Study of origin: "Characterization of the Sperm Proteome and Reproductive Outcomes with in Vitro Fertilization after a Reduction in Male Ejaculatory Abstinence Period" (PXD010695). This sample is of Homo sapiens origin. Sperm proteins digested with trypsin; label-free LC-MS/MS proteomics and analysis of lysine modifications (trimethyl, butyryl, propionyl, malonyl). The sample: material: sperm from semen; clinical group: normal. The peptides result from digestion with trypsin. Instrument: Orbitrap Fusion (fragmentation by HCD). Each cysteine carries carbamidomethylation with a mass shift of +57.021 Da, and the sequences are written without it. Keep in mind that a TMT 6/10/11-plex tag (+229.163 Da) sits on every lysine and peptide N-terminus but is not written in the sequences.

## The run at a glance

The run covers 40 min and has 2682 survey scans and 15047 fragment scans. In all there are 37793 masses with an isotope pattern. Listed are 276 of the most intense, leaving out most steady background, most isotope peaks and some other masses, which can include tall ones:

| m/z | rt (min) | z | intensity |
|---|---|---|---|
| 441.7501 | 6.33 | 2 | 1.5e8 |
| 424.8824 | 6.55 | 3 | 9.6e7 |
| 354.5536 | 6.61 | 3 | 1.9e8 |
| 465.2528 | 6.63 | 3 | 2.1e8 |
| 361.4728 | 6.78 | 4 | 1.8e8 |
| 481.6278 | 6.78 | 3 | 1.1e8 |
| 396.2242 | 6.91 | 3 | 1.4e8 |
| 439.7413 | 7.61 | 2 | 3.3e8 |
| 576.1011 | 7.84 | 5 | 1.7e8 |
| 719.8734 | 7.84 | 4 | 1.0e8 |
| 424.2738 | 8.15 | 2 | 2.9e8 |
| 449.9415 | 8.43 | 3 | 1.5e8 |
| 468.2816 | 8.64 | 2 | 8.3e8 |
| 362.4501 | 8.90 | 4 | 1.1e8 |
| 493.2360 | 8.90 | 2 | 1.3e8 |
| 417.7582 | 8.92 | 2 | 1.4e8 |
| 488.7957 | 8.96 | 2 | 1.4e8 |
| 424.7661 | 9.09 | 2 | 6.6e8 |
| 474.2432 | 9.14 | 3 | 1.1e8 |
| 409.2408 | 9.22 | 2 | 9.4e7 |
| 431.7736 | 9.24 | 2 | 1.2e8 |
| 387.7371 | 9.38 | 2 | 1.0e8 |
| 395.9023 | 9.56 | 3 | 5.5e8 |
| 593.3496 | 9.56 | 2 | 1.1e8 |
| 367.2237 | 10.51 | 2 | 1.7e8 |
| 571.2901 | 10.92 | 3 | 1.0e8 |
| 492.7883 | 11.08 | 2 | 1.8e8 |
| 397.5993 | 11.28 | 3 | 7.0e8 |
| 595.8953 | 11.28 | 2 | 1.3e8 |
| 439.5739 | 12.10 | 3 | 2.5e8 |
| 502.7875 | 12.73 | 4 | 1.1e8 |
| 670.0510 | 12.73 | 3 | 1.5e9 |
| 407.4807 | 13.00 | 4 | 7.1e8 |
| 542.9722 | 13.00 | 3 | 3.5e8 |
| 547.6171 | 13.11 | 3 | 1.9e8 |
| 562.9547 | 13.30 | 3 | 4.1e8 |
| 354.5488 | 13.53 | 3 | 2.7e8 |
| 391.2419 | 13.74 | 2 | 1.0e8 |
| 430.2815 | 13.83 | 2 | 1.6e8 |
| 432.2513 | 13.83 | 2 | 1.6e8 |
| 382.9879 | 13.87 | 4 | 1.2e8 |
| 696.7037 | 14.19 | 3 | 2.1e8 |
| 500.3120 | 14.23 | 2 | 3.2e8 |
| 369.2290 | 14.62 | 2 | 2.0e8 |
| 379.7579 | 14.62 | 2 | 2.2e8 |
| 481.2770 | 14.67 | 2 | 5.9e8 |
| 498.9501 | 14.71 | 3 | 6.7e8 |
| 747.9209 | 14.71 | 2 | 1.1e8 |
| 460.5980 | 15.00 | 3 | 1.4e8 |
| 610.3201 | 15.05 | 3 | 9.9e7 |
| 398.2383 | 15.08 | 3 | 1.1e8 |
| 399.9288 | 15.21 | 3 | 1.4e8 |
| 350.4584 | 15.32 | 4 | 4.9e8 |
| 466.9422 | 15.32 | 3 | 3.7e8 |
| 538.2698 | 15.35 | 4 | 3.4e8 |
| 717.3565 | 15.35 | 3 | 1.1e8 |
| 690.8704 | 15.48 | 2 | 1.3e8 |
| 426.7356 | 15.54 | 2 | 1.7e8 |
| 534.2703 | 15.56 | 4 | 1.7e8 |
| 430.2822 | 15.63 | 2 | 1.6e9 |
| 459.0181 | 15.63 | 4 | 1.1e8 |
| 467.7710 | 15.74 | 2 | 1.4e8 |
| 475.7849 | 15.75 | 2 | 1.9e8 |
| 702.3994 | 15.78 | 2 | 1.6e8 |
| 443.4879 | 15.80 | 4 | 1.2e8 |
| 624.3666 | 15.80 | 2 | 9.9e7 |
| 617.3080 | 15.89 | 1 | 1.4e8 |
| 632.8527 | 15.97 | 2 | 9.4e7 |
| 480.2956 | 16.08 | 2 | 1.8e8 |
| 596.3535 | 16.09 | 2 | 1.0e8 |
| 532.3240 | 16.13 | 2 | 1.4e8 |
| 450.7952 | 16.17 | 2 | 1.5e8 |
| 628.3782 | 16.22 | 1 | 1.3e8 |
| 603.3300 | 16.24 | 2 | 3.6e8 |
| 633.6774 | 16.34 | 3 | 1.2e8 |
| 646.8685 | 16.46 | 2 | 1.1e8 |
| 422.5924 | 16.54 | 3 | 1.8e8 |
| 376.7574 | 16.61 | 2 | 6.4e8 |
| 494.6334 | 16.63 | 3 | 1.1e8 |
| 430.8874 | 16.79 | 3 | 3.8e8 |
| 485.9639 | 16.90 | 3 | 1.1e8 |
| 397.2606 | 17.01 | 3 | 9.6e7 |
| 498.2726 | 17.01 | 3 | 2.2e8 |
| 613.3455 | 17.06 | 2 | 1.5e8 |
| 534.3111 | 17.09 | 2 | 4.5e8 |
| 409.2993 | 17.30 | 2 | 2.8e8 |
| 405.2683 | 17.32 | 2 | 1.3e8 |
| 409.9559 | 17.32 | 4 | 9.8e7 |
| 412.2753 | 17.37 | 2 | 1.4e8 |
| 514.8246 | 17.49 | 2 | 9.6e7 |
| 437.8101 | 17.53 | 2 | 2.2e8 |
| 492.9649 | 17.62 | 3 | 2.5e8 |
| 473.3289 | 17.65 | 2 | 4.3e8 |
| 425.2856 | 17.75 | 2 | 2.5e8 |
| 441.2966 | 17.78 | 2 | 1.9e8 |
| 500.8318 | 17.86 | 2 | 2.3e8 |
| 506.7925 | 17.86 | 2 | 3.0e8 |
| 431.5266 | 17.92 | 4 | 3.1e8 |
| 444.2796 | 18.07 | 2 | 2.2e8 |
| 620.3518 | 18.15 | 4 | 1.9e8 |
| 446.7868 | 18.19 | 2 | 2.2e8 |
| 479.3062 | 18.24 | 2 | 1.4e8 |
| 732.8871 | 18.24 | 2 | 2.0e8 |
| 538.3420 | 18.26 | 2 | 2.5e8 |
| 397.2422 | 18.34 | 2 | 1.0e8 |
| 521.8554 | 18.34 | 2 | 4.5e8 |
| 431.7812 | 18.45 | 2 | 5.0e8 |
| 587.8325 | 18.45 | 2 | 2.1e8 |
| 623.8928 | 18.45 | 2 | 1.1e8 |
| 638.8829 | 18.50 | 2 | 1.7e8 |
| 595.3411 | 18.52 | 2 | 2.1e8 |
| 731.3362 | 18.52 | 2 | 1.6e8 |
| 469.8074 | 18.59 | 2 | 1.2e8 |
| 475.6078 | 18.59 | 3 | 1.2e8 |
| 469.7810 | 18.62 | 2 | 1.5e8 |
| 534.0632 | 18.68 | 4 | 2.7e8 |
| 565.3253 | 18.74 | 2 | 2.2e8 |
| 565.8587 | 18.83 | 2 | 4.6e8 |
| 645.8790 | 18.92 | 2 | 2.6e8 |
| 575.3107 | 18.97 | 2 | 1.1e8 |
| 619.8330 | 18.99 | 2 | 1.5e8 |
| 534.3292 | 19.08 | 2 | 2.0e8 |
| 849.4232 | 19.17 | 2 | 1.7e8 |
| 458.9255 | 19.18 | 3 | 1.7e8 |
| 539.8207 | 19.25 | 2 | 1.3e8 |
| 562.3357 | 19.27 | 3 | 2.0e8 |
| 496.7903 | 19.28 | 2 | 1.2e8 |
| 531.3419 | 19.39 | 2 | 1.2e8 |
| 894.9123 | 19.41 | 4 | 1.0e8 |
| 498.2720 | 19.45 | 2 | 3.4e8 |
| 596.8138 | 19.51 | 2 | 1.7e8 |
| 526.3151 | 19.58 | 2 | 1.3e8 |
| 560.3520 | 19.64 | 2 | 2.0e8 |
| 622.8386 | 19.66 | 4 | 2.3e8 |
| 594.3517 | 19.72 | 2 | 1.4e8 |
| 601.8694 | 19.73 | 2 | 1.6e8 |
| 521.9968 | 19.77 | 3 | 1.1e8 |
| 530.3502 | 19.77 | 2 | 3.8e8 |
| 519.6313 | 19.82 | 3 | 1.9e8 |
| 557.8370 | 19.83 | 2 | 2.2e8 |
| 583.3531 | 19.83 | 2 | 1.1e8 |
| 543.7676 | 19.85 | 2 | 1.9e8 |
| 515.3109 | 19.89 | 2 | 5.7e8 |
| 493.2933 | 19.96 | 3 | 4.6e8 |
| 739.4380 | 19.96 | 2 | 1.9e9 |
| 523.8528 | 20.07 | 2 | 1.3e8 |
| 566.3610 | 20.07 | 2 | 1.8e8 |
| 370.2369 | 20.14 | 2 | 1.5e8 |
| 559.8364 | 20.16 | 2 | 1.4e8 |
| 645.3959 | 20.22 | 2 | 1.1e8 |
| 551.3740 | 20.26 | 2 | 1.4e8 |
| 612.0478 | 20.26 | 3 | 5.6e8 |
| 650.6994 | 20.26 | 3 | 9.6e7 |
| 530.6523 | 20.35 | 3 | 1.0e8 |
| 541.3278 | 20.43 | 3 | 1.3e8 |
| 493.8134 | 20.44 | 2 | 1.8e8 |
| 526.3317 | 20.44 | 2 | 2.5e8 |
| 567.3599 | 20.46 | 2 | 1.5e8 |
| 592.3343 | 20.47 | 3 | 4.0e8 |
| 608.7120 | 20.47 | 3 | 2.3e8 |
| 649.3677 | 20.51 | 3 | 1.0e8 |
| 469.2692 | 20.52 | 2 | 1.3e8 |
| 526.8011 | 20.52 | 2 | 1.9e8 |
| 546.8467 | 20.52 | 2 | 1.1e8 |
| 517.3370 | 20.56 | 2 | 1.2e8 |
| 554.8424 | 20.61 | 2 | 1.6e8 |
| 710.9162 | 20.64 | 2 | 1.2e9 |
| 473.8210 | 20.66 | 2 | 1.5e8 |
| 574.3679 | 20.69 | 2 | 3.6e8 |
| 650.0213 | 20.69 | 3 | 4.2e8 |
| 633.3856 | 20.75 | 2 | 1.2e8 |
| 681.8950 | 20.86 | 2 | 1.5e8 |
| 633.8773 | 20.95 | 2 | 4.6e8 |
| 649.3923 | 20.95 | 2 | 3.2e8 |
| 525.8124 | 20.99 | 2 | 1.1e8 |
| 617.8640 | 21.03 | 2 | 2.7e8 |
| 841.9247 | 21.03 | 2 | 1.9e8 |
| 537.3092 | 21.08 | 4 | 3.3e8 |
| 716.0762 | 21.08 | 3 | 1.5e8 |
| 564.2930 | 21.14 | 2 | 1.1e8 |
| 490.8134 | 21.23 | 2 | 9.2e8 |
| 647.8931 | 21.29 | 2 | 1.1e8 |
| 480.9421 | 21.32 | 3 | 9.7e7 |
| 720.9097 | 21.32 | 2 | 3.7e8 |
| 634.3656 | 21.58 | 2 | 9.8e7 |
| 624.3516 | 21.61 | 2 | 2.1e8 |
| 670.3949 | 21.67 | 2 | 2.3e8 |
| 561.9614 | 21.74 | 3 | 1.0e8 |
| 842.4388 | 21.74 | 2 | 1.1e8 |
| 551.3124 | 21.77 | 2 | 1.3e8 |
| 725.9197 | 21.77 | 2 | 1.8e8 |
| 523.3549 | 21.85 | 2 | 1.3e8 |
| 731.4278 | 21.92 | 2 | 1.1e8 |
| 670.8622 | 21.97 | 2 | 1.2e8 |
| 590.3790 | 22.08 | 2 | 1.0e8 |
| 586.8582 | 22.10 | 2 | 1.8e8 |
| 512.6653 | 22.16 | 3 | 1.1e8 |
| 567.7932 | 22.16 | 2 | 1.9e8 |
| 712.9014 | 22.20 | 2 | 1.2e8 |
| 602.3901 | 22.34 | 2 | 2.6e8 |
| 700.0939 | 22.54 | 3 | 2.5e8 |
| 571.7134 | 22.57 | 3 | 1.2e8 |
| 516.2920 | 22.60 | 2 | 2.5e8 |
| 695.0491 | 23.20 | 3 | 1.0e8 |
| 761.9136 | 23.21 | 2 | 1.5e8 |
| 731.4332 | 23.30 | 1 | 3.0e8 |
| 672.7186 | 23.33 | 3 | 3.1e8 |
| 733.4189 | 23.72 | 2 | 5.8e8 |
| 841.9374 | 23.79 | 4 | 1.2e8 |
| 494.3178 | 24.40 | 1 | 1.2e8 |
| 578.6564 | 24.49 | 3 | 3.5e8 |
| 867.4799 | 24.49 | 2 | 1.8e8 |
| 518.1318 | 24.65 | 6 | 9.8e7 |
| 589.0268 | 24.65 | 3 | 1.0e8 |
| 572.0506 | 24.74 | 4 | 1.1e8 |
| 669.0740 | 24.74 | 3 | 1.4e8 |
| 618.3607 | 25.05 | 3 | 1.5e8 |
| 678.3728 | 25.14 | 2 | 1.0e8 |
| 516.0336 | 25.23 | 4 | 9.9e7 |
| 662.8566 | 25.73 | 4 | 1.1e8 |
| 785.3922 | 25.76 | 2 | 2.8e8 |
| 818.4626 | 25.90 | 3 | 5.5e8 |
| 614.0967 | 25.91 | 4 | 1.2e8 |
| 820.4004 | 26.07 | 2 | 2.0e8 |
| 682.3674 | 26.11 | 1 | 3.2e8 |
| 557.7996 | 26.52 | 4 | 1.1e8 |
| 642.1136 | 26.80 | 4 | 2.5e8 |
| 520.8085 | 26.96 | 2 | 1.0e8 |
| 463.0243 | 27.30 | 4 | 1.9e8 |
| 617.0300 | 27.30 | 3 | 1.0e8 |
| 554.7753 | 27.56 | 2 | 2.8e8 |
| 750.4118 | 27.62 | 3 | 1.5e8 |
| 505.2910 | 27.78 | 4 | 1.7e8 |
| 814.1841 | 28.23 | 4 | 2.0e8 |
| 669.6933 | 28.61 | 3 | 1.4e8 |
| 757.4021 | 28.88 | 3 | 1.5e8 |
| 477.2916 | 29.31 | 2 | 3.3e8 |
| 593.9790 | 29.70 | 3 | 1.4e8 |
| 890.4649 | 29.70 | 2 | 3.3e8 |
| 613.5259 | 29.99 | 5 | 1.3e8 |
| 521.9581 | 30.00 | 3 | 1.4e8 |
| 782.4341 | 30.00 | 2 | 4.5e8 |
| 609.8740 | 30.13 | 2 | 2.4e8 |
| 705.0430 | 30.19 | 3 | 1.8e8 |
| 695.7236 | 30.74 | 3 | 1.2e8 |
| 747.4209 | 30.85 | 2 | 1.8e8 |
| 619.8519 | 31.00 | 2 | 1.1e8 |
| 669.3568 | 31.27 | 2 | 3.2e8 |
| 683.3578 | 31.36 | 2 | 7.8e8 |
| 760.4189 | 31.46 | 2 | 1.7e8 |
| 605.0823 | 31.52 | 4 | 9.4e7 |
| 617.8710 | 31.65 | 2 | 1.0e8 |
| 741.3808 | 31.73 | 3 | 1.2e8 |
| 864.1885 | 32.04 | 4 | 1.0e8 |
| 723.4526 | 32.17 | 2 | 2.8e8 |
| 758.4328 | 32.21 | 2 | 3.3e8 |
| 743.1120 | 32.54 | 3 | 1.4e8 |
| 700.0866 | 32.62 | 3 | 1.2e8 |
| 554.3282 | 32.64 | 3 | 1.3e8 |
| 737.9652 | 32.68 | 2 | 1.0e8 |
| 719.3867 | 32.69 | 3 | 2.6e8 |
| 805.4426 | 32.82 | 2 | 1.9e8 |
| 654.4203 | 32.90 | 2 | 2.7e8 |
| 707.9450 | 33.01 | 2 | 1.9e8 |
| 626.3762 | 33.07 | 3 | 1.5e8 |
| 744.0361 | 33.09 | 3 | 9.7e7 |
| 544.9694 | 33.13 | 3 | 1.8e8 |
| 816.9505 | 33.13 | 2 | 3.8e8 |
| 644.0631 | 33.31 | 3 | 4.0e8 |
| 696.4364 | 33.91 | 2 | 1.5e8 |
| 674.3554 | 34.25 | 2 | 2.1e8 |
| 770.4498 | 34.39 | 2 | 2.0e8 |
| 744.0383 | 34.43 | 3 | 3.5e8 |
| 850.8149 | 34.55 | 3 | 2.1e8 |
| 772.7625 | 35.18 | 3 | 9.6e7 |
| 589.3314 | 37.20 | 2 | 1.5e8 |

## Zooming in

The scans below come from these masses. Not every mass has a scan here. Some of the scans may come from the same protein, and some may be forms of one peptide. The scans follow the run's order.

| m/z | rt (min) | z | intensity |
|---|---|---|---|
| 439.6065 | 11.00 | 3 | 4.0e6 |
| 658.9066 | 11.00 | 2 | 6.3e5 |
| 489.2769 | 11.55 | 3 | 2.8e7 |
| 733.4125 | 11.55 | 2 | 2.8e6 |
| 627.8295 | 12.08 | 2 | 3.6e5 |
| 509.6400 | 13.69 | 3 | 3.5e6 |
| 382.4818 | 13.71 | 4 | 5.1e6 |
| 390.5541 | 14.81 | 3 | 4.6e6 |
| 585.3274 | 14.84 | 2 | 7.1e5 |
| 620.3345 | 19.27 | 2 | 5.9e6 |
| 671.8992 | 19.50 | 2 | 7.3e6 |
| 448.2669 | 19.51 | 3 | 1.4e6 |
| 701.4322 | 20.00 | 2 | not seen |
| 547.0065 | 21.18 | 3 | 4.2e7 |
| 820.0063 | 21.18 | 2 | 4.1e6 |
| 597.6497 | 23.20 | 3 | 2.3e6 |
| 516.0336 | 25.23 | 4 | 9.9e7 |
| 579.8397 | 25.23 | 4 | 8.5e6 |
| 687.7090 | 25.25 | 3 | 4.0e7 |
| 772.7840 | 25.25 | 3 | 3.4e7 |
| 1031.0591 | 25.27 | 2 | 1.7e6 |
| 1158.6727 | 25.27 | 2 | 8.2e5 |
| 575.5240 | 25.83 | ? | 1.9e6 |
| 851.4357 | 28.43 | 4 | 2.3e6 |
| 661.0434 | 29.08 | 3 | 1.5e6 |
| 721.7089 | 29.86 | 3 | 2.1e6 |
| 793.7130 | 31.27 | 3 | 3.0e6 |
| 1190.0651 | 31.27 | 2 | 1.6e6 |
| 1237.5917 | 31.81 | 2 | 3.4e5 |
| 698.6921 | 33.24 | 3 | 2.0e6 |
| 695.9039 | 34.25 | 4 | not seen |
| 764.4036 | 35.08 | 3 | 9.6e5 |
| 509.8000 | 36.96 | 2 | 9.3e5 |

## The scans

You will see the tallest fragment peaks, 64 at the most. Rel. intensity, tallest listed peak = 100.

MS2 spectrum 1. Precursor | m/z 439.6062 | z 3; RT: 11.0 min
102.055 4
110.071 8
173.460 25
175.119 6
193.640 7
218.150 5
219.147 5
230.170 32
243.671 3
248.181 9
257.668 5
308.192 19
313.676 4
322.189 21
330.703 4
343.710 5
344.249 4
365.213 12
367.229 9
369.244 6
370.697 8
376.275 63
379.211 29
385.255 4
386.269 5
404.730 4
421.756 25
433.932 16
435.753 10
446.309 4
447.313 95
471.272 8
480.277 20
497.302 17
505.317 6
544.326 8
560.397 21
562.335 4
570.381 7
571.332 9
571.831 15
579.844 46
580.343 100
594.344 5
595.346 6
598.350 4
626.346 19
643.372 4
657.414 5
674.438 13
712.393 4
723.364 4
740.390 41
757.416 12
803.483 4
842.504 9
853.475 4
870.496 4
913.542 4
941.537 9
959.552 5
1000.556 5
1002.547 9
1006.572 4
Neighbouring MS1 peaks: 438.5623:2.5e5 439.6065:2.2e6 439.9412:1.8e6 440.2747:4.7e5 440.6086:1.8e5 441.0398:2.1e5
Annotated peaks: y1 +K = 376.275, y2 +A = 447.313, y3 +I = 560.397, y4 +N = 674.438, y5 +E = 803.483, b1 +R = 386.269, b1++ = 193.640, b2++ +Q = 257.668, b3 +E = 643.372, b3++ = 322.189, b4 +N = 757.416, b4++ = 379.211, b5 +I = 870.496, b5++ = 435.753, b6 +A = 941.537, b6++ = 471.272, y4-NH3 = 657.414, b2-NH3 = 497.302, b3-NH3 = 626.346, b3-NH3++ = 313.676, b4-NH3 = 740.390, b4-NH3++ = 370.697, b5-NH3 = 853.475, a5 = 842.504, a6 = 913.542, p-NH3+++ = 433.932, E immonium = 102.055, tag ion = 230.170
Candidates:
1) RQENIAK (99%)
Protein: Small integral membrane protein 15 (SMIM15, Q7Z3B0)

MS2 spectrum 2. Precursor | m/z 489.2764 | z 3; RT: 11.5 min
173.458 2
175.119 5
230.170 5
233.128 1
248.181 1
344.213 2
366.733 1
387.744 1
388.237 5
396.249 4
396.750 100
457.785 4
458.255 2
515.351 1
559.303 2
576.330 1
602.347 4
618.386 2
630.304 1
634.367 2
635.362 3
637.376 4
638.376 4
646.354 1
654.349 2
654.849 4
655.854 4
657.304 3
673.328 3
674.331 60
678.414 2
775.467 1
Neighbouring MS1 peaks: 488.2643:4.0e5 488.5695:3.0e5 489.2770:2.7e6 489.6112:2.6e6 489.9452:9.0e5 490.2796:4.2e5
Annotated peaks: y1 +R = 175.119, y4++ +PYK = 396.750, b1 +N = 344.213, b2 +N = 458.255, b3 +T = 559.303, b4 +D = 674.331, b7++ +PYK = 646.354, y2-NH3 = 515.351, y3-NH3 = 678.414, y4-NH3 = 775.467, y4-NH3++ = 388.237, b4-NH3 = 657.304, tag ion = 230.170
Candidates:
1) NNTDPYKR (99%)
Protein: Nuclear pore complex protein Nup93 (NUP93, Q8N1F7)

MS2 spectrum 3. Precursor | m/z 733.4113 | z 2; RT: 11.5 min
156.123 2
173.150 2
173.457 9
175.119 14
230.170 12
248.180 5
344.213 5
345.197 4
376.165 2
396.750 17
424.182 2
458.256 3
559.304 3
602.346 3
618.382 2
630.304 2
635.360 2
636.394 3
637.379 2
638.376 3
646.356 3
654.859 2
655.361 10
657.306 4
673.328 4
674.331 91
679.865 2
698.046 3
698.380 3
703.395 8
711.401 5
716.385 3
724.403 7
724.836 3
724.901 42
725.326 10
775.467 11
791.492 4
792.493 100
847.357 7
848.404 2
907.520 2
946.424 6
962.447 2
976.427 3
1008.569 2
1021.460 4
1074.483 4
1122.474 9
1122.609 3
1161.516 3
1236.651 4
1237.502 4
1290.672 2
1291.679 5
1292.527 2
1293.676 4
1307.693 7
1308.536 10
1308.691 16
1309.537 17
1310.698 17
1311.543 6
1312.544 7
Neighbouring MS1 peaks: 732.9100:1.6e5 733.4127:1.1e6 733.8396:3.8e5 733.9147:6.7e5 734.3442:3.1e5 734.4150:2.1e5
The same neutral mass as scan 2, in a different charge state and at about the same time. Shared peaks include that scan's b1, b2, b3, b4, b7++, y1 and y4++.
Annotated peaks: y1 +R = 175.119, y4 +PYK = 792.493, y4++ = 396.750, y5 +D = 907.520, y6 +T = 1008.569, y7 +N = 1122.609, b1 +N = 344.213, b2 +N = 458.256, b3 +T = 559.304, b4 +D = 674.331, b7++ +PYK = 646.356, y4-NH3 = 775.467, b4-NH3 = 657.306, p-H2O++ = 724.403, p-NH3++ = 724.901, int PYK = 618.382, tag ion = 230.170
Candidates:
1) NNTDPYKR (99%)
Protein: Nuclear pore complex protein Nup93 (NUP93, Q8N1F7)

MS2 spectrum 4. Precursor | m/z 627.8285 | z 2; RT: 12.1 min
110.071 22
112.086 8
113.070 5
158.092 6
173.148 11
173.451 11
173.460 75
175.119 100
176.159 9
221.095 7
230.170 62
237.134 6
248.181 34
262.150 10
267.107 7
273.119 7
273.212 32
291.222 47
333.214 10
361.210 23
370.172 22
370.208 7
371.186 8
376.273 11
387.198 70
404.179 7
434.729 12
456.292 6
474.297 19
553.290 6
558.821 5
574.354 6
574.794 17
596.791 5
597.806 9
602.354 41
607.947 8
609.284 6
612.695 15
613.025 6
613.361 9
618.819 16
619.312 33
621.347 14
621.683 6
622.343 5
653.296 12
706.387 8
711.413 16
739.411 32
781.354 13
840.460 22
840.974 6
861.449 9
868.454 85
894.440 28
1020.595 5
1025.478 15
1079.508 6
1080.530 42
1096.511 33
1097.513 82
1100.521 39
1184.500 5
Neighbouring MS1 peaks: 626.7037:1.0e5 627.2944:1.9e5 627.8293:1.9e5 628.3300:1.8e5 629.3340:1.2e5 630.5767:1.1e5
Annotated peaks: y1 +R = 175.119, y3 +PD = 387.198, y5 +HE = 653.296, y6 +Q = 781.354, y7 +L = 894.440, b1 +M = 361.210, b2 +L = 474.297, b3 +Q = 602.354, b4 +H = 739.411, b4++ = 370.208, b5 +E = 868.454, b5++ = 434.729, b7 +PD = 1080.530, y1-NH3 = 158.092, y2-NH3 = 273.119, y3-NH3 = 370.172, a1 = 333.214, a3 = 574.354, a4 = 711.413, a5 = 840.460, p-H2O++ = 618.819, p-NH3++ = 619.312, int HE = 267.107, H immonium = 110.071, R-NH3 immonium = 112.086, tag ion = 230.170
Candidates:
1) MLQHEPDR (98%)
Protein: Protein pelota homolog (PELO, Q9BRX2)

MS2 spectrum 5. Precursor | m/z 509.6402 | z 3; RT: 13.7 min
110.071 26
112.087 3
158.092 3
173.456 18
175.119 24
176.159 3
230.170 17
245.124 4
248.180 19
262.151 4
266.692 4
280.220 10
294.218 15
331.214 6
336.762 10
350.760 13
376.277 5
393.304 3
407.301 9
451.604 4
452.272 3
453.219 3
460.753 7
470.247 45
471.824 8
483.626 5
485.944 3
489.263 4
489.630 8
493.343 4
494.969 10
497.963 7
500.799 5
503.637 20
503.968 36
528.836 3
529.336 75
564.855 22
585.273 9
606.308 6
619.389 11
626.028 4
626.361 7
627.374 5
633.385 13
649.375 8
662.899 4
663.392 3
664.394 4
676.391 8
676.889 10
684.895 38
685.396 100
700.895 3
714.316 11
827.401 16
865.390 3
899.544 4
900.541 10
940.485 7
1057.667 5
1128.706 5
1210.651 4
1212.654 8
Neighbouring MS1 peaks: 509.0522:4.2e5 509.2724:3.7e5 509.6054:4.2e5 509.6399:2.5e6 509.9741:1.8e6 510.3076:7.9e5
Annotated peaks: y1 +R = 175.119, y2 +S = 262.151, y4 +AH = 470.247, y5 +D = 585.273, y6 +E = 714.316, y7 +L = 827.401, y8 +I = 940.485, b1++ +K = 294.218, b2++ +I = 350.760, b3++ +L = 407.301, b4++ +E = 471.824, b5 +D = 1057.667, b5++ = 529.336, b6 +A = 1128.706, b6++ = 564.855, b7++ +H = 633.385, y1-NH3 = 158.092, y2-NH3 = 245.124, y4-NH3 = 453.219, p-H2O+++ = 503.637, p-NH3+++ = 503.968, H immonium = 110.071, R-NH3 immonium = 112.087, tag ion = 230.170
Candidates:
1) KILEDAHSR (99%)
Protein: Unconventional myosin-Vb (MYO5B, Q9ULV0)

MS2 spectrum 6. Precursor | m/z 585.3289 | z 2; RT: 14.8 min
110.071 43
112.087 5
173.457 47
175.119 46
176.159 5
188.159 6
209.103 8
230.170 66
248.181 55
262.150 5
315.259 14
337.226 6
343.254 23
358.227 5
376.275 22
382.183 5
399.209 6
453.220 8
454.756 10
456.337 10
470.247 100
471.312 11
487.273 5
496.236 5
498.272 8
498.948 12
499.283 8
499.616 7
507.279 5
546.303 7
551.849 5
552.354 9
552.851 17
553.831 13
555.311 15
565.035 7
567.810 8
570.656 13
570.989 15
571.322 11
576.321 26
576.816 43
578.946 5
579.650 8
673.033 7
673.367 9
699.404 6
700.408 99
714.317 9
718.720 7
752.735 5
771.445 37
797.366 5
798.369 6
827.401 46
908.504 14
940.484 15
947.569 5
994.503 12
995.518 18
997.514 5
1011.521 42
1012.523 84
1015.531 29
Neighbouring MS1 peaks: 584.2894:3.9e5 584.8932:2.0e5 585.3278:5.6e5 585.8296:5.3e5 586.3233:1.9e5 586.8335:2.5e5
Compared with scan 5, this peptide measures about 357.26 Da lighter. Recurring here: scan 5's y1, y2, y4, y6 and y7. Shifted by that mass, divided by the ion's charge: scan 5's b5 to 700.408 (b4 here), b6 to 771.445 (b5 here), b7++ to 454.756 (b6++ here).
Annotated peaks: y1 +R = 175.119, y2 +S = 262.150, y3 +H = 399.209, y4 +A = 470.247, y6 +ED = 714.317, y7 +L = 827.401, b1 +I = 343.254, b2 +L = 456.337, b4 +ED = 700.408, b5 +A = 771.445, b6 +H = 908.504, b6++ = 454.756, b7++ +S = 498.272, y3-NH3 = 382.183, y4-NH3 = 453.220, a1 = 315.259, p-H2O++ = 576.321, p-NH3++ = 576.816, int AH = 209.103, H immonium = 110.071, R-NH3 immonium = 112.087, tag ion = 230.170
Candidates:
1) ILEDAHSR (99%)
Protein: Unconventional myosin-Vb (MYO5B, Q9ULV0)

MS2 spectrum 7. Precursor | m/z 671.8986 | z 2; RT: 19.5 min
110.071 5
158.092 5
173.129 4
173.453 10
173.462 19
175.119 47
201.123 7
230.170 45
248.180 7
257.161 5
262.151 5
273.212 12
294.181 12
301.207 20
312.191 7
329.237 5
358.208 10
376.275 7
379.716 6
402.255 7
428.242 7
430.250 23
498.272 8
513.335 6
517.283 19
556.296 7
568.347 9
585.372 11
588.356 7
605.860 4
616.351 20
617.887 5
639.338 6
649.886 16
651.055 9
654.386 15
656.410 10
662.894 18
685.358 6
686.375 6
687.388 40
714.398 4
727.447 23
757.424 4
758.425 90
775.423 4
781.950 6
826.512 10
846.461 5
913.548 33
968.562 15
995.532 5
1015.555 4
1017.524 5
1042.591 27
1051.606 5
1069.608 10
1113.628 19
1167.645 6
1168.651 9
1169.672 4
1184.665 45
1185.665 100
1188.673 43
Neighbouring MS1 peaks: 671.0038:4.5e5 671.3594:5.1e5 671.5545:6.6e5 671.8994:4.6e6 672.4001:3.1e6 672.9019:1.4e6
Annotated peaks: y1 +R = 175.119, y5 = 585.372, y6 +A = 656.410, y7 +A = 727.447, y8 +V = 826.512, y9 +S = 913.548, y10 +E = 1042.591, b1 +A = 301.207, b2 +E = 430.250, b3 +S = 517.283, b4 +V = 616.351, b5 +A = 687.388, b6 +A = 758.425, b8 +PI = 968.562, b9 +T = 1069.608, y1-NH3 = 158.092, y2-NH3 = 257.161, y3-NH3 = 358.208, y5-NH3 = 568.347, b9-H2O = 1051.606, a1 = 273.212, a2 = 402.255, a4 = 588.356, p-H2O++ = 662.894, int TV-CO = 173.129, int TV = 201.123, int PIT-H2O = 294.181, int PIT = 312.191, tag ion = 230.170
Candidates:
1) AESVAAPITVR (99%)
Protein: Ubiquitin carboxyl-terminal hydrolase 47 (USP47, Q96K76)

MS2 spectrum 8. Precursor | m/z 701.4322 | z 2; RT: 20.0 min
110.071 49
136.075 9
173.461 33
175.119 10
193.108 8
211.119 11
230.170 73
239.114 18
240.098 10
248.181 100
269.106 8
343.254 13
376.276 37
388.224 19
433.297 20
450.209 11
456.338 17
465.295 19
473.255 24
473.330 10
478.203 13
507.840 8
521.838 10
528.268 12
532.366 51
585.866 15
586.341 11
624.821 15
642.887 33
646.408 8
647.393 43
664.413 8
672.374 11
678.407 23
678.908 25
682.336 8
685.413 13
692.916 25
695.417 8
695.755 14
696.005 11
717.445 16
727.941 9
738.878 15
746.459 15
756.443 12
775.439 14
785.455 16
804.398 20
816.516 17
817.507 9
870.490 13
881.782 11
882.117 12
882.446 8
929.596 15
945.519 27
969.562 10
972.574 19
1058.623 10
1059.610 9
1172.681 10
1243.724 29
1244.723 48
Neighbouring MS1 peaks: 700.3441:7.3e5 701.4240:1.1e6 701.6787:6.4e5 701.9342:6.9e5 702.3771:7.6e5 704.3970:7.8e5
Annotated peaks: y1 +K = 376.276, y2 +G = 433.297, y3 +V = 532.366, y4 +N = 646.408, y5 +A = 717.445, y6 +V = 816.516, y7 +I = 929.596, b2 +NE = 473.255, b3 +I = 586.341, b4 +V = 685.413, b5 +A = 756.443, b6 +N = 870.490, b7 +V = 969.562, p-NH3++ = 692.916, tag ion = 230.170
Candidates:
1) NEIVANVGK (90%)
Protein: Leucine-rich repeat flightless-interacting protein 1 (LRRFIP1, Q32MZ4)

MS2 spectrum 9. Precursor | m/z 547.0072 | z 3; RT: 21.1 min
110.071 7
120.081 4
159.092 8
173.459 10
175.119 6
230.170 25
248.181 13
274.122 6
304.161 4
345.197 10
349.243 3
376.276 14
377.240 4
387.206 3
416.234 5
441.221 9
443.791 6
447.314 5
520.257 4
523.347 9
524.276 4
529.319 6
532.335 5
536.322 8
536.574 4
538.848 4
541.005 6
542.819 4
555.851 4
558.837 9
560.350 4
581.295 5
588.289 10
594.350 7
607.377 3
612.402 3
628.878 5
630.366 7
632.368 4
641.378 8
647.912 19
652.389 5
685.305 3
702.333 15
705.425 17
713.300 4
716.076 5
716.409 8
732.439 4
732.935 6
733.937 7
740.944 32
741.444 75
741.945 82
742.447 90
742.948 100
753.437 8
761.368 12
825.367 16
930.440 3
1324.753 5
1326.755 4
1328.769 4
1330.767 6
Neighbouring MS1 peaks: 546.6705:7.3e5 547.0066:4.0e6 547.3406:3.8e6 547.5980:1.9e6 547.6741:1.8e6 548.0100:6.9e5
Annotated peaks: y1 +K = 376.276, y2 +F = 523.347, y3 +E = 652.389, y4 +T = 753.437, y5++ +K = 555.851, y7++ +AL = 647.912, b1 +D = 345.197, b2 +A = 416.234, b3 +L = 529.319, b4++ +K = 443.791, b6++ +TE = 558.837, b7++ +F = 632.368, p-H2O+++ = 541.005, F immonium = 120.081, tag ion = 230.170
Candidates:
1) DALKTEFK (90%)
Protein: ATP synthase subunit epsilon-like protein, mitochondrial (ATP5F1EP2, Q5VTU8) (or a close relative)

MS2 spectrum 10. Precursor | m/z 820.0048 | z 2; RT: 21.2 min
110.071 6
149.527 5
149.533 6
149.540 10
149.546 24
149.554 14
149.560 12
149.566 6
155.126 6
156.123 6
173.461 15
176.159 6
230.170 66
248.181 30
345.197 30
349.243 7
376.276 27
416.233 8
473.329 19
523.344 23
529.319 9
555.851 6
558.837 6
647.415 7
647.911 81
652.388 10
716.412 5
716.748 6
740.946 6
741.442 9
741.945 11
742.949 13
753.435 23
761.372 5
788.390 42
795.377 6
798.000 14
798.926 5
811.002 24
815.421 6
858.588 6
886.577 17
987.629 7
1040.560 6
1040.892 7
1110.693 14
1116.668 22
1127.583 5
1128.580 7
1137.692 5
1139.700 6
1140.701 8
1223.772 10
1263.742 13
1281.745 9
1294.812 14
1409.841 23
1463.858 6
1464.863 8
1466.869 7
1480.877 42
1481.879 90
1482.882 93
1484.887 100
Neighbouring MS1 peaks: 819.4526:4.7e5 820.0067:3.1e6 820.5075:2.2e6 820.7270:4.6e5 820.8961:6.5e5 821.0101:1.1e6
Same neutral mass as scan 9, in a different charge state and at about the same time. Shared peaks include scan 9's b3, b6++, y1, y2, y3, y4, y5++ and y7++.
Annotated peaks: y1 +K = 376.276, y2 +F = 523.344, y3 +E = 652.388, y4 +T = 753.435, y5 +K = 1110.693, y5++ = 555.851, y6 +L = 1223.772, y7 +A = 1294.812, y7++ = 647.911, b1 +D = 345.197, b2 +A = 416.233, b3 +L = 529.319, b4 +K = 886.577, b5 +T = 987.629, b6 +E = 1116.668, b6++ = 558.837, b7 +F = 1263.742, a4 = 858.588, p-H2O++ = 811.002, tag ion = 230.170
Candidates:
1) DALKTEFK (99%)
Protein: ATP synthase subunit epsilon-like protein, mitochondrial (ATP5F1EP2, Q5VTU8) (or a close relative)

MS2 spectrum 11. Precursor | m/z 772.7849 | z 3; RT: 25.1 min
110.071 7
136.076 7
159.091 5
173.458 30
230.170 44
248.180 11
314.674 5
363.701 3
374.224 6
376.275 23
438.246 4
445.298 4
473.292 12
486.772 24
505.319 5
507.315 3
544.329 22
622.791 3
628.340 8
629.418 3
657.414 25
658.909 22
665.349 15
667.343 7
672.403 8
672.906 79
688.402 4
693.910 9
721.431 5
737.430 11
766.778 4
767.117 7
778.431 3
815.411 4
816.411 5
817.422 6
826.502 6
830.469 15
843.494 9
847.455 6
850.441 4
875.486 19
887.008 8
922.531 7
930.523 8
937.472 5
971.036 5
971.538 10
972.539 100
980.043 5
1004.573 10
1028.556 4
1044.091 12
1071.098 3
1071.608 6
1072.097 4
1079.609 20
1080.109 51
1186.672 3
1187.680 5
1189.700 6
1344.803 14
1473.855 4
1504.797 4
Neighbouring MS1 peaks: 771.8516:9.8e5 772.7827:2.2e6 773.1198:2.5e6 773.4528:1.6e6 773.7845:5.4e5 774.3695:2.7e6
Annotated peaks: y1 +K = 376.275, y2 +E = 505.319, y3 +C = 665.349, y4 +I = 778.431, y5 +P = 875.486, y5++ = 438.246, y6 +P = 972.539, y6++ = 486.772, y8++ +GK = 693.910, y9 +S = 1473.855, y9++ = 737.430, y10++ +W = 830.469, y11++ +I = 887.008, y12++ +A = 922.531, b2 +GS = 374.224, b3 +V = 473.292, b4 +A = 544.329, b5 +I = 657.414, b6 +W = 843.494, b7 +S = 930.523, b9 +GK = 1344.803, b9++ = 672.906, b10++ +P = 721.431, b12++ +PI = 826.502, b14++ +CE = 971.036, a3 = 445.298, a5 = 629.418, p-H2O+++ = 766.778, int WSGK = 688.402, W immonium = 159.091, tag ion = 230.170, p-H2O+++ 13C = 767.117, b14++ 13C = 971.538
Candidates:
1) GSVAIWSGKPPICEK (99%)
Protein: Isoform B of Membrane cofactor protein (CD46, P15529-2) (or a close relative)

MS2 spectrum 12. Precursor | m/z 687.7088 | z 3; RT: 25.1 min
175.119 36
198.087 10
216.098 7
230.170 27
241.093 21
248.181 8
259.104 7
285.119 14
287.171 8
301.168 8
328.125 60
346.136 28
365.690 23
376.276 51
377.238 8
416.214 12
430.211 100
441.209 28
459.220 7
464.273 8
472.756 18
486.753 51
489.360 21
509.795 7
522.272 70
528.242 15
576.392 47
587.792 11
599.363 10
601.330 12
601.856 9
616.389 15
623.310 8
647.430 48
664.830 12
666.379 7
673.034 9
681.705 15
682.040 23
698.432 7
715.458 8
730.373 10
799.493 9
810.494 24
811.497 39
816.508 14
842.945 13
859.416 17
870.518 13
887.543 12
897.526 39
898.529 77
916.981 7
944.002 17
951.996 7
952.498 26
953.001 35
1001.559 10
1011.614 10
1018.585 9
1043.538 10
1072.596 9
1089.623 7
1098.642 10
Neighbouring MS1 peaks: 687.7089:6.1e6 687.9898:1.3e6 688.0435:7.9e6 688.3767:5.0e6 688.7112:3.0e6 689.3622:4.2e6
Annotated peaks: y1 +R = 175.119, y5 = 616.389, y6 +V = 715.458, y7 +T = 816.508, y8 +A = 887.543, y9 +M = 1018.585, y9++ = 509.795, y10 +A = 1089.623, y11++ +I = 601.856, y12++ +E = 666.379, y15++ +SHE = 842.945, b1 +F = 377.238, b2 +S = 464.273, b3 +H = 601.330, b3++ = 301.168, b4 +E = 730.373, b4++ = 365.690, b5 +E = 859.416, b5++ = 430.211, b6++ +I = 486.753, b7 +A = 1043.538, b7++ = 522.272, b8++ +M = 587.792, b9++ +A = 623.310, b15++ = 944.002, y5-NH3 = 599.363, y6-NH3 = 698.432, y8-NH3 = 870.518, y9-NH3 = 1001.559, y10-NH3 = 1072.596, b10-H2O++ = 664.830, p-H2O+++ = 681.705, p-NH3+++ = 682.040, tag ion = 230.170
Candidates:
1) FSHEEIAMATVTALRR (99%)
Protein: Fructose-bisphosphate aldolase A (ALDOA, P04075)

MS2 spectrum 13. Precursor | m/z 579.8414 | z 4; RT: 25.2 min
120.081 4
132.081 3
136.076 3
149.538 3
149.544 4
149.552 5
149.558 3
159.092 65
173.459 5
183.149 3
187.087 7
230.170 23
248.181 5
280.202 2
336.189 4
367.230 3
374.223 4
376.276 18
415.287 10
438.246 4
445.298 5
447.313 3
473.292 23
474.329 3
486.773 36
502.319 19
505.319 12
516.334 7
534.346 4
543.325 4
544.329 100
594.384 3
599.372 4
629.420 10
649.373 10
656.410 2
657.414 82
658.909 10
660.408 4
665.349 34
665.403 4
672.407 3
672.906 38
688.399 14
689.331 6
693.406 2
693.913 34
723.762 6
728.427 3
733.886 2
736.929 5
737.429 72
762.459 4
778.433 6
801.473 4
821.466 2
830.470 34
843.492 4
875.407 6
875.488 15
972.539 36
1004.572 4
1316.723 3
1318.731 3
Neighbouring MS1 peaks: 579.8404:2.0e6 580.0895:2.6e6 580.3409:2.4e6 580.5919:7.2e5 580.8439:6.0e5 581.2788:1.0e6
The same neutral mass as scan 11, at another charge and at about the same time. Shared peaks include that scan's y4, y5, y5++, y6, y6++, y8++, y9++ and y10++.
Annotated peaks: y1 +K = 376.276, y2 +E = 505.319, y3 +C = 665.349, y4 +I = 778.433, y5 +P = 875.488, y5++ = 438.246, y6 +P = 972.539, y6++ = 486.773, y7++ +K = 665.403, y8++ +G = 693.913, y9++ +S = 737.429, y10++ +W = 830.470, b2 +GS = 374.223, b3 +V = 473.292, b4 +A = 544.329, b5 +I = 657.414, b6 +W = 843.492, b9++ +SGK = 672.906, y9-H2O++ = 728.427, y10-H2O++ = 821.466, a3 = 445.298, a4 = 516.334, a5 = 629.420, int GK = 415.287, int SGK = 502.319, int SGKP = 599.372, int WSGK = 688.399, W immonium = 159.092, tag ion = 230.170
Candidates:
1) GSVAIWSGKPPICEK (99%)
Protein: Isoform B of Membrane cofactor protein (CD46, P15529-2) (or a close relative)

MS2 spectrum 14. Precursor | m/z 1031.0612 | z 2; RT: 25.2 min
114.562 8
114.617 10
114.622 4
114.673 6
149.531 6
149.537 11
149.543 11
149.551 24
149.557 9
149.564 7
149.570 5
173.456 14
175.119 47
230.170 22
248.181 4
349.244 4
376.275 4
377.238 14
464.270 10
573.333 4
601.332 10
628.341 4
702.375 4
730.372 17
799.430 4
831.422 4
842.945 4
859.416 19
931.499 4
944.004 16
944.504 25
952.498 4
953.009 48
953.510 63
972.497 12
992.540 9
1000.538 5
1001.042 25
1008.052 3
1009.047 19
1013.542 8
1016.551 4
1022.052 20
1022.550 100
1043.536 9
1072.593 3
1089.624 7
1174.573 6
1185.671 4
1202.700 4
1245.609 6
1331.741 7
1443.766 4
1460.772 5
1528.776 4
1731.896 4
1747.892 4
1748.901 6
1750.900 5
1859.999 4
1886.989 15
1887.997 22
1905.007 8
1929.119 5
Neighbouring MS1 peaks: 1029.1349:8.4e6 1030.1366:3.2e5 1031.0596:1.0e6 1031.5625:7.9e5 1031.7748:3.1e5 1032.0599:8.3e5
The same neutral mass as scan 12, at another charge and at about the same time. Shared peaks include that scan's b3, b4, b5, b7, b15++, y1, y10 and y15++.
Annotated peaks: y1 +R = 175.119, y10 = 1089.624, y11 +I = 1202.700, y12 +E = 1331.741, y13 +E = 1460.772, y14++ +H = 799.430, y15++ +S = 842.945, b1 +F = 377.238, b2 +S = 464.270, b3 +H = 601.332, b4 +E = 730.372, b5 +E = 859.416, b6 +I = 972.497, b7 +A = 1043.536, b8 +M = 1174.573, b9 +A = 1245.609, b15 = 1886.989, b15++ = 944.004, y10-NH3 = 1072.593, y11-NH3 = 1185.671, y13-NH3 = 1443.766, b12-H2O = 1528.776, a1 = 349.244, a3 = 573.333, a4 = 702.375, a5 = 831.422, a6 = 944.504, p-H2O++ = 1022.052, p-NH3++ = 1022.550, tag ion = 230.170, b15 13C = 1887.997
Candidates:
1) FSHEEIAMATVTALRR (99%)
Protein: Fructose-bisphosphate aldolase A (ALDOA, P04075)

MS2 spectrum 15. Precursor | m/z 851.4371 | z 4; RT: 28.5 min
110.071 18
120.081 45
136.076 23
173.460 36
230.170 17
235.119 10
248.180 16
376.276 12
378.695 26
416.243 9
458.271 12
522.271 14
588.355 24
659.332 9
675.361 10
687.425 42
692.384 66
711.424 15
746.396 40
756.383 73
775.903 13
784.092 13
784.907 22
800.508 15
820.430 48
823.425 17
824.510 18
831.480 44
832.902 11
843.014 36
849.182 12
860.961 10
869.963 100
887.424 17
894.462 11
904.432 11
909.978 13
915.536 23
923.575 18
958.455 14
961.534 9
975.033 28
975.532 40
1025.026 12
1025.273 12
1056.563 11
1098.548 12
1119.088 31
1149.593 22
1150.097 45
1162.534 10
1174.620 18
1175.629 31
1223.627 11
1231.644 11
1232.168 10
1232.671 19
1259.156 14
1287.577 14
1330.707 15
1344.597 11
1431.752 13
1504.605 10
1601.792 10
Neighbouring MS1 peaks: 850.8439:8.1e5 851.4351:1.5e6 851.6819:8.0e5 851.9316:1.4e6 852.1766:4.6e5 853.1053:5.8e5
Annotated peaks: y4 = 522.271, y5 +H = 659.332, y6 +P = 756.383, y6++ = 378.695, y7 +M = 887.424, y8 +A = 958.455, y14++ = 832.902, b4 = 588.355, b5 +V = 687.425, b6 +L = 800.508, b7 +D = 915.536, b10 +SGD = 1174.620, b11 +G = 1231.644, b12 +V = 1330.707, b13 +T = 1431.752, b14++ +H = 784.907, b15++ +A = 820.430, b16++ +V = 869.963, b18++ +PI = 975.033, b19++ +Y = 1056.563, b21++ +EG = 1149.593, y4-CH4SO = 458.271, y6-CH4SO = 692.384, y7-CH4SO = 823.425, y8-CH4SO = 894.462, y10-CH4SO = 1098.548, b14-H2O++ = 775.903, b16-H2O++ = 860.961, int PH = 235.119, H immonium = 110.071, F immonium = 120.081, Y immonium = 136.076, tag ion = 230.170, b18++ 13C = 975.532, b21++ 13C = 1150.097
Candidates:
1) TTGVVLDSGDGVTHAVPIYEGFAMPHSIM(ox)R (90%)
Protein: Alpha-centractin (ACTR1A, P61163) (or a close relative)

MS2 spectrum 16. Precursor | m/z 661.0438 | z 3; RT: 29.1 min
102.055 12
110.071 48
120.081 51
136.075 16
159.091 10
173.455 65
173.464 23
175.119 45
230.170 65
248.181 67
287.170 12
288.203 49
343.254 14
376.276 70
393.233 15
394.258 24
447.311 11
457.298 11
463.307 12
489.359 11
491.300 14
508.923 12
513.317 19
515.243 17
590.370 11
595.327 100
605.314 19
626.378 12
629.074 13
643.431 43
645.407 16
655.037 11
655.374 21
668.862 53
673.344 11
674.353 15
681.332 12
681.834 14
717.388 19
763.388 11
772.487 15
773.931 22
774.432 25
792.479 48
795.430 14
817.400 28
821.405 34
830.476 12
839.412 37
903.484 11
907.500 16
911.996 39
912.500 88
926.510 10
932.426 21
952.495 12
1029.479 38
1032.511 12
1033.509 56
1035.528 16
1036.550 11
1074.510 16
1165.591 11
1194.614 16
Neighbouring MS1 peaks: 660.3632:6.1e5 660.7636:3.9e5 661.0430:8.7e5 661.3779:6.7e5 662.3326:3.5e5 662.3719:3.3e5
Annotated peaks: y1 +R = 175.119, y5 = 645.407, y6 +F = 792.479, y7 +D = 907.500, y8 +E = 1036.550, y10 +SA = 1194.614, b3++ +KAE = 394.258, b7++ = 595.327, b8++ +F = 668.862, b9++ +P = 717.388, b10++ +I = 773.931, b11++ +L = 830.476, p-H2O+++ = 655.037, p-NH3+++ = 655.374, E immonium = 102.055, F immonium = 120.081, tag ion = 230.170, b10++ 13C = 774.432
Candidates:
1) KAESAEDFPILFR (99%)
Protein: Acetyl-CoA carboxylase 2 (ACACB, O00763)

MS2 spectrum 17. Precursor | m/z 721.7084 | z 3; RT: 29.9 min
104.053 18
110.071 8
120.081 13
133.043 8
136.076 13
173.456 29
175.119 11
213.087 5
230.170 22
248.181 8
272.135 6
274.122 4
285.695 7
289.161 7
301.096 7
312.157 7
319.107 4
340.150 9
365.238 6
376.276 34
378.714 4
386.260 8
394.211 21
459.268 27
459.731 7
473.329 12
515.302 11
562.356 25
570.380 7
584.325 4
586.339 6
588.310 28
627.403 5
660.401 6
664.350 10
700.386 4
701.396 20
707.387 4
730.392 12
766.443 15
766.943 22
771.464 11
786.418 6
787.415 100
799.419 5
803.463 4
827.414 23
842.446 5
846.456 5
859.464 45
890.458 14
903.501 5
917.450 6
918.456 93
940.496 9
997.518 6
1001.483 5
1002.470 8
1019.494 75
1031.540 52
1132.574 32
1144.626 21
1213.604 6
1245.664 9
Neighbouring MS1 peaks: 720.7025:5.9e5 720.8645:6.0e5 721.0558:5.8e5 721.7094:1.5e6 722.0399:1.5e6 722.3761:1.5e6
Annotated peaks: y1 +R = 175.119, y2 +N = 289.161, y4 +GI = 459.268, y5 +E = 588.310, y6 +I = 701.396, y8 +AS = 859.464, y9 +C = 1019.494, y10 +L = 1132.574, y11 +L = 1245.664, b2 +GV = 386.260, b3 +E = 515.302, b5 +SQ = 730.392, b6 +G = 787.415, b7 +M = 918.456, b8 +L = 1031.540, b9 +L = 1144.626, y2-NH3 = 272.135, y9-H2O = 1001.483, y9-NH3 = 1002.470, b4-H2O = 584.325, a7 = 890.458, int LC = 274.122, int CAS-H2O = 301.096, int CAS = 319.107, M immonium = 104.053, C(cam) immonium = 133.043, tag ion = 230.170
Candidates:
1) GVESQGMLLCASIEGINR (99%)
Protein: Tyrosine--tRNA ligase, cytoplasmic (YARS1, P54577)

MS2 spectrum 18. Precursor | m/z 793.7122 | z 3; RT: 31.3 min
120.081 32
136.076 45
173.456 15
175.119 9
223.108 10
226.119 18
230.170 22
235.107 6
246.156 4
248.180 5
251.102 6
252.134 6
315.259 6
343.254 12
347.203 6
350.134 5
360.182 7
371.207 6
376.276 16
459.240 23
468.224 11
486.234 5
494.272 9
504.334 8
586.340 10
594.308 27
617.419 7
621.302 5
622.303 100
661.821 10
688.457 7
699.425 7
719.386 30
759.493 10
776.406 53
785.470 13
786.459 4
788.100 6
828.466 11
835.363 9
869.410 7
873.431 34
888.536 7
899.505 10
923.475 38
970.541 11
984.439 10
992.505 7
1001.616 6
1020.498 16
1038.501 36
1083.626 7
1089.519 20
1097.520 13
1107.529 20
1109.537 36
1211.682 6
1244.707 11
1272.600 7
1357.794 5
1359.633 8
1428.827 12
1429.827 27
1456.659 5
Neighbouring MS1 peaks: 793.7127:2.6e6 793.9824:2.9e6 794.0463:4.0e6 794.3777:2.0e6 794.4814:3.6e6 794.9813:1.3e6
Annotated peaks: y1 +R = 175.119, y2 +A = 246.156, y3 +T = 347.203, y4 +F = 494.272, y6 +PQ = 719.386, y7 +G = 776.406, y8 +F = 923.475, y9 +D = 1038.501, y10 +A = 1109.537, y11 +Y = 1272.600, y12 +S = 1359.633, b2 +DN = 459.240, b3 +Y = 622.303, b6 +PPG = 873.431, b7 +F = 1020.498, b8 +S = 1107.529, b11 +YAD = 1456.659, b8-H2O = 1089.519, a3 = 594.308, a7 = 992.505, int SY-CO = 223.108, int PQ = 226.119, int FS = 235.107, int SY = 251.102, int PPG = 252.134, int YAD = 350.134, int PPGFS = 486.234, F immonium = 120.081, Y immonium = 136.076, tag ion = 230.170
Candidates:
1) DNYPPGFSYADFGPQFTAR (99%)
Protein: Tissue alpha-L-fucosidase (FUCA1, P04066)

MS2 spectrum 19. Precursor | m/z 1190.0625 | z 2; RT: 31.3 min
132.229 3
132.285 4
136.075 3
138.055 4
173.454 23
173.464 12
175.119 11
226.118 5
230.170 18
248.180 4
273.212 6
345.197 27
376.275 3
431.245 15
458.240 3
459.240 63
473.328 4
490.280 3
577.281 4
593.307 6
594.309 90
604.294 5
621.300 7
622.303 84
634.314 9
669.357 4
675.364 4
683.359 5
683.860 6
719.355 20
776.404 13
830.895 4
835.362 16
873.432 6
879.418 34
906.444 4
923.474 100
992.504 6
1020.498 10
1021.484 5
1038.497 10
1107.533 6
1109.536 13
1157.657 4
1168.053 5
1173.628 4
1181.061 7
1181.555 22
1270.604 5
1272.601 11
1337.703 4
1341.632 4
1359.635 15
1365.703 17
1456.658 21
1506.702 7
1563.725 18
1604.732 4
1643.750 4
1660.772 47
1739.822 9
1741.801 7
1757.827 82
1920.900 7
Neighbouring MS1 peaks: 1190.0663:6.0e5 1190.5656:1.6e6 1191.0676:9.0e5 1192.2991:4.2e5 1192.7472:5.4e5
Same neutral mass as scan 18, at another charge and at about the same time. Shared peaks include scan 18's b11, y1, y7, y8, y9, y10, y11 and y12.
Annotated peaks: y1 +R = 175.119, y7 = 776.404, y8 +F = 923.474, y9 +D = 1038.497, y10 +A = 1109.536, y11 +Y = 1272.601, y12 +S = 1359.635, y13 +F = 1506.702, y14 +G = 1563.725, y15++ +P = 830.895, y16++ +P = 879.418, y17 +Y = 1920.900, b1 +D = 345.197, b2 +N = 459.240, b3 +Y = 622.303, b4 +P = 719.355, b6 +PG = 873.432, b7 +F = 1020.498, b8 +S = 1107.533, b9 +Y = 1270.604, b10 +A = 1341.632, b11 +D = 1456.658, y8-NH3 = 906.444, b3-H2O = 604.294, a2 = 431.245, a3 = 594.309, a7 = 992.504, p-H2O++ = 1181.061, p-NH3++ = 1181.555, int PQ = 226.118, Y immonium = 136.075, tag ion = 230.170
Candidates:
1) DNYPPGFSYADFGPQFTAR (99%)
Protein: Tissue alpha-L-fucosidase (FUCA1, P04066)

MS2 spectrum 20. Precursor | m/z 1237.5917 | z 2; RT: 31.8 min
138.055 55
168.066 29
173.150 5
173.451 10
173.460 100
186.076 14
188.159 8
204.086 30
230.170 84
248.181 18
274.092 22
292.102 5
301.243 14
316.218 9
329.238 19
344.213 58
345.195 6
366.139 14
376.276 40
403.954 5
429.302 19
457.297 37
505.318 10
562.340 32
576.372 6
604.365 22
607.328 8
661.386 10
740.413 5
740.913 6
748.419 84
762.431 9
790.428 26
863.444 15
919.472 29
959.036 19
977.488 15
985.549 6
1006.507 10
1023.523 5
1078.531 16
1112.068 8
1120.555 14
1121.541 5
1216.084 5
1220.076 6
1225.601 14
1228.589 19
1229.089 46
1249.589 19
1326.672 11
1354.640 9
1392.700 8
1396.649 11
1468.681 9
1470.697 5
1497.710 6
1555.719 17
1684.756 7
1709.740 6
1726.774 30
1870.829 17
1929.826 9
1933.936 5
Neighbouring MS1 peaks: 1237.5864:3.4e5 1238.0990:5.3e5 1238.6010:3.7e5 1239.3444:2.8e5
Annotated peaks: y1 +K = 376.276, y2 +E = 505.318, y3 +G = 562.340, y4 +W = 748.419, y5 +D = 863.444, y6 +N = 977.488, y7 +T = 1078.531, y8 +F = 1225.601, y9 +E = 1354.640, y10 +N = 1468.681, y11 +S = 1555.719, y12 +E = 1684.756, y14 +GE = 1870.829, b1 +N = 344.213, b2 +I = 457.297, b3 +F = 604.365, b4 +G = 661.386, b5 +E = 790.428, b6 +E = 919.472, b7 +S = 1006.507, b8 +N = 1120.555, b9 +E = 1249.589, b10 +F = 1396.649, b11 +T = 1497.710, b13 +ND = 1726.774, b13-NH3 = 1709.740, a1 = 316.218, a2 = 429.302, a3 = 576.372, a5 = 762.431, p-H2O++ = 1228.589, p-NH3++ = 1229.089, tag ion = 230.170
Candidates:
1) NIFGEESNEFTNDWGEK (90%)
Protein: Inositol polyphosphate 1-phosphatase (INPP1, P49441)

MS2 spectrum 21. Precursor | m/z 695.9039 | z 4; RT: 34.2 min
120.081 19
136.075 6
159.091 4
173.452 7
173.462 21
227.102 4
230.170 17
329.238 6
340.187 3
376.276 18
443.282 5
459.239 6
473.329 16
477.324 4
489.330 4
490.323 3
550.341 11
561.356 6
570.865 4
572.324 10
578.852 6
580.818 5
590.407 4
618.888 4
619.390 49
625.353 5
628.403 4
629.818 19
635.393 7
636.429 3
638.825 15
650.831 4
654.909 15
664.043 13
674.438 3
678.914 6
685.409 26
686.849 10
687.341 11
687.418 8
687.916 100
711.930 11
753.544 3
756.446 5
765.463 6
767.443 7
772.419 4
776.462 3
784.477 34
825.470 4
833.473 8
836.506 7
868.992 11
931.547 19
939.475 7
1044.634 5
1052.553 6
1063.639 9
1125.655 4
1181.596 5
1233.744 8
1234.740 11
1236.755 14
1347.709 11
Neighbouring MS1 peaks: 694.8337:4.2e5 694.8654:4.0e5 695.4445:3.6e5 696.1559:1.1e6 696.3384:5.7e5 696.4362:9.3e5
Annotated peaks: y1 +K = 376.276, y2 +P = 473.329, y4++ +FK = 489.330, y5++ +Y = 570.865, y6++ +P = 619.390, y7++ +A = 654.909, y8++ +N = 711.930, y10++ +DQ = 833.473, y11++ +A = 868.992, b2 +ND = 459.239, b3 +L = 572.324, b4 +I = 685.409, b5 +V = 784.477, b6 +F = 931.547, b7 +L = 1044.634, F immonium = 120.081, Y immonium = 136.075, tag ion = 230.170
Candidates:
1) NDLIVFLADQNAPYFKPK (99%)
Protein: T-cell immunomodulatory protein (ITFG1, Q8TB96)
Probable second peptide in the scan: VNLAELFK, charge 2, m/z 696.44; its peaks: b2 = 443.282, y3 = 636.429, b5 = 756.446, y5 = 836.506, y7 = 1063.639

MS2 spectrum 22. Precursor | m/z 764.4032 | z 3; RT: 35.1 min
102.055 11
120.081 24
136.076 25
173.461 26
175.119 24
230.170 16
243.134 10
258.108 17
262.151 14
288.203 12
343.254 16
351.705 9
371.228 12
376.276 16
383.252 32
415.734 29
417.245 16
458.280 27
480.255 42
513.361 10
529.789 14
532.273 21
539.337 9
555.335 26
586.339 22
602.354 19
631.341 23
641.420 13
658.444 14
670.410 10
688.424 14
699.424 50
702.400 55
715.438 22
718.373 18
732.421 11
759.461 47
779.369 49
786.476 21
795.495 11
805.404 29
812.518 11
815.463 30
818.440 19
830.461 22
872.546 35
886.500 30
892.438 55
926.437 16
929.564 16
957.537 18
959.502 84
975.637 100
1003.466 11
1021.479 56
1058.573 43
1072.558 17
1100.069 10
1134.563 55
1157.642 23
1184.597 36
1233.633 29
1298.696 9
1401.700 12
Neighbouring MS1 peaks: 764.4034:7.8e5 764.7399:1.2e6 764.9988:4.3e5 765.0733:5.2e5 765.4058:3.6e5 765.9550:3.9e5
Annotated peaks: y1 +R = 175.119, y2 +L = 288.203, y3 +E = 417.245, y4 +D = 532.273, y5 +V = 631.341, y6 +S = 718.373, y7 +S = 805.404, y8 +S = 892.438, y9 +E = 1021.479, y10 +L = 1134.563, y11 +V = 1233.633, b1 +L = 343.254, b2 +D = 458.280, b3 +P = 555.335, b4 +F = 702.400, b5 +Q = 830.461, b6 +E = 959.502, b7 +V = 1058.573, b8 +V = 1157.642, y9-H2O = 1003.466, int LE = 243.134, int QE = 258.108, E immonium = 102.055, F immonium = 120.081, tag ion = 230.170
Candidates:
1) LDPFQEVVLESSSVDELR (99%)
Protein: Ubiquitin carboxyl-terminal hydrolase 47 (USP47, Q96K76)

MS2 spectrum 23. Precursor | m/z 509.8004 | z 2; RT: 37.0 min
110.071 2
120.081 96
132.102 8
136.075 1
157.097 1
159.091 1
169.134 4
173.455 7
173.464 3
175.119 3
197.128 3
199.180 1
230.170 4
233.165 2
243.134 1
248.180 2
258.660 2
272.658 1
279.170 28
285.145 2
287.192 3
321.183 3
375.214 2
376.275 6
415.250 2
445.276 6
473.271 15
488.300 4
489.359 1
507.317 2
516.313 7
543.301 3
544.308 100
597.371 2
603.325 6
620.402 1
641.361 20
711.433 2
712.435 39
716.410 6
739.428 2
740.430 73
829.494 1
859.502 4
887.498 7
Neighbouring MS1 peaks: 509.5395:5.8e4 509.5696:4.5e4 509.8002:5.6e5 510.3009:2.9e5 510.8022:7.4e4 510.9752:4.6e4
Annotated peaks: y1 +L = 132.102, y2 +F = 279.170, b1 +G = 287.192, b2 +W = 473.271, b3 +A = 544.308, b4 +P = 641.361, b5 +V = 740.430, b6 +F = 887.498, a2 = 445.276, a3 = 516.313, a5 = 712.435, a6 = 859.502, int PV-CO = 169.134, int PV = 197.128, F immonium = 120.081, W immonium = 159.091, tag ion = 230.170
Candidates:
1) GWAPVFL (99%)
Protein: Cytosolic Fe-S cluster assembly factor NUBP2 (NUBP2, Q9Y5Y2)

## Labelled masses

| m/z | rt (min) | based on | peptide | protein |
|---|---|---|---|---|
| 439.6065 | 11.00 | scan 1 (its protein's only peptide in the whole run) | RQENIAK | SMIM15 (rests on one peptide) |
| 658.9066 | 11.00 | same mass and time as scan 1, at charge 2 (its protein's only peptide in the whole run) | RQENIAK | SMIM15 (rests on one peptide) |
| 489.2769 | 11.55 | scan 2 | NNTDPYKR | NUP93 |
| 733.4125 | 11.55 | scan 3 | NNTDPYKR | NUP93 |
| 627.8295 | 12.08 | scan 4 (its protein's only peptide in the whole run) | MLQHEPDR | PELO (rests on one peptide) |
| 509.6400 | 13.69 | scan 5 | KILEDAHSR | MYO5B |
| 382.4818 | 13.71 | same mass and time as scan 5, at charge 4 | KILEDAHSR | MYO5B |
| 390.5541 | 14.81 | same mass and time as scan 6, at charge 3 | ILEDAHSR | MYO5B |
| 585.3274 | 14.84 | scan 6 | ILEDAHSR | MYO5B |
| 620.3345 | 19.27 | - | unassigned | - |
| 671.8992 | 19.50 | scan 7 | AESVAAPITVR | USP47 |
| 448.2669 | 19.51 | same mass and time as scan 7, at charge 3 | AESVAAPITVR | USP47 |
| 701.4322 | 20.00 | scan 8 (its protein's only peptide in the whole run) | NEIVANVGK | LRRFIP1 (rests on one peptide) |
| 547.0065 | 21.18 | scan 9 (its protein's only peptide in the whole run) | DALKTEFK | ATP5F1EP2 (or a close relative) (rests on one peptide) |
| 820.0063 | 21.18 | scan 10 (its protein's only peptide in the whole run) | DALKTEFK | ATP5F1EP2 (or a close relative) (rests on one peptide) |
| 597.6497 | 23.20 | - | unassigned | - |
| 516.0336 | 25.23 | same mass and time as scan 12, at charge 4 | FSHEEIAMATVTALRR | ALDOA |
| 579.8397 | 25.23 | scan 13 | GSVAIWSGKPPICEK | CD46 (or a close relative) |
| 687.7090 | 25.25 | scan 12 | FSHEEIAMATVTALRR | ALDOA |
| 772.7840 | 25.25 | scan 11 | GSVAIWSGKPPICEK | CD46 (or a close relative) |
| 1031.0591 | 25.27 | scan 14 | FSHEEIAMATVTALRR | ALDOA |
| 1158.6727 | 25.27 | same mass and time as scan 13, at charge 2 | GSVAIWSGKPPICEK | CD46 (or a close relative) |
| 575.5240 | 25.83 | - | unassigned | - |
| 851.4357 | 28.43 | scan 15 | TTGVVLDSGDGVTHAVPIYEGFAMPHSIM(ox)R | ACTR1A (or a close relative) |
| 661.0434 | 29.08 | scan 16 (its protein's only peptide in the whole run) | KAESAEDFPILFR | ACACB (rests on one peptide) |
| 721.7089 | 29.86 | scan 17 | GVESQGMLLCASIEGINR | YARS1 |
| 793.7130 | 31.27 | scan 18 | DNYPPGFSYADFGPQFTAR | FUCA1 |
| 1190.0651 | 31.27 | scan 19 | DNYPPGFSYADFGPQFTAR | FUCA1 |
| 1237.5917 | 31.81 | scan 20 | NIFGEESNEFTNDWGEK | INPP1 |
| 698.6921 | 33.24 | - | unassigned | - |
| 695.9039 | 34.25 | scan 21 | NDLIVFLADQNAPYFKPK | ITFG1 |
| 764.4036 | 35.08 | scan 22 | LDPFQEVVLESSSVDELR | USP47 |
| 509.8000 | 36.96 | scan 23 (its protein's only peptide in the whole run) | GWAPVFL | NUBP2 (rests on one peptide) |

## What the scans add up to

- Scans 5 and 6: 2 peptides of Unconventional myosin-Vb (MYO5B, Q9ULV0). These scans cover residues 1000-1008 of its 1848 residues.
- Scans 7 and 22: 2 peptides of Ubiquitin carboxyl-terminal hydrolase 47 (USP47, Q96K76). These scans cover residues 725-735 and 1239-1256 of its 1375 residues.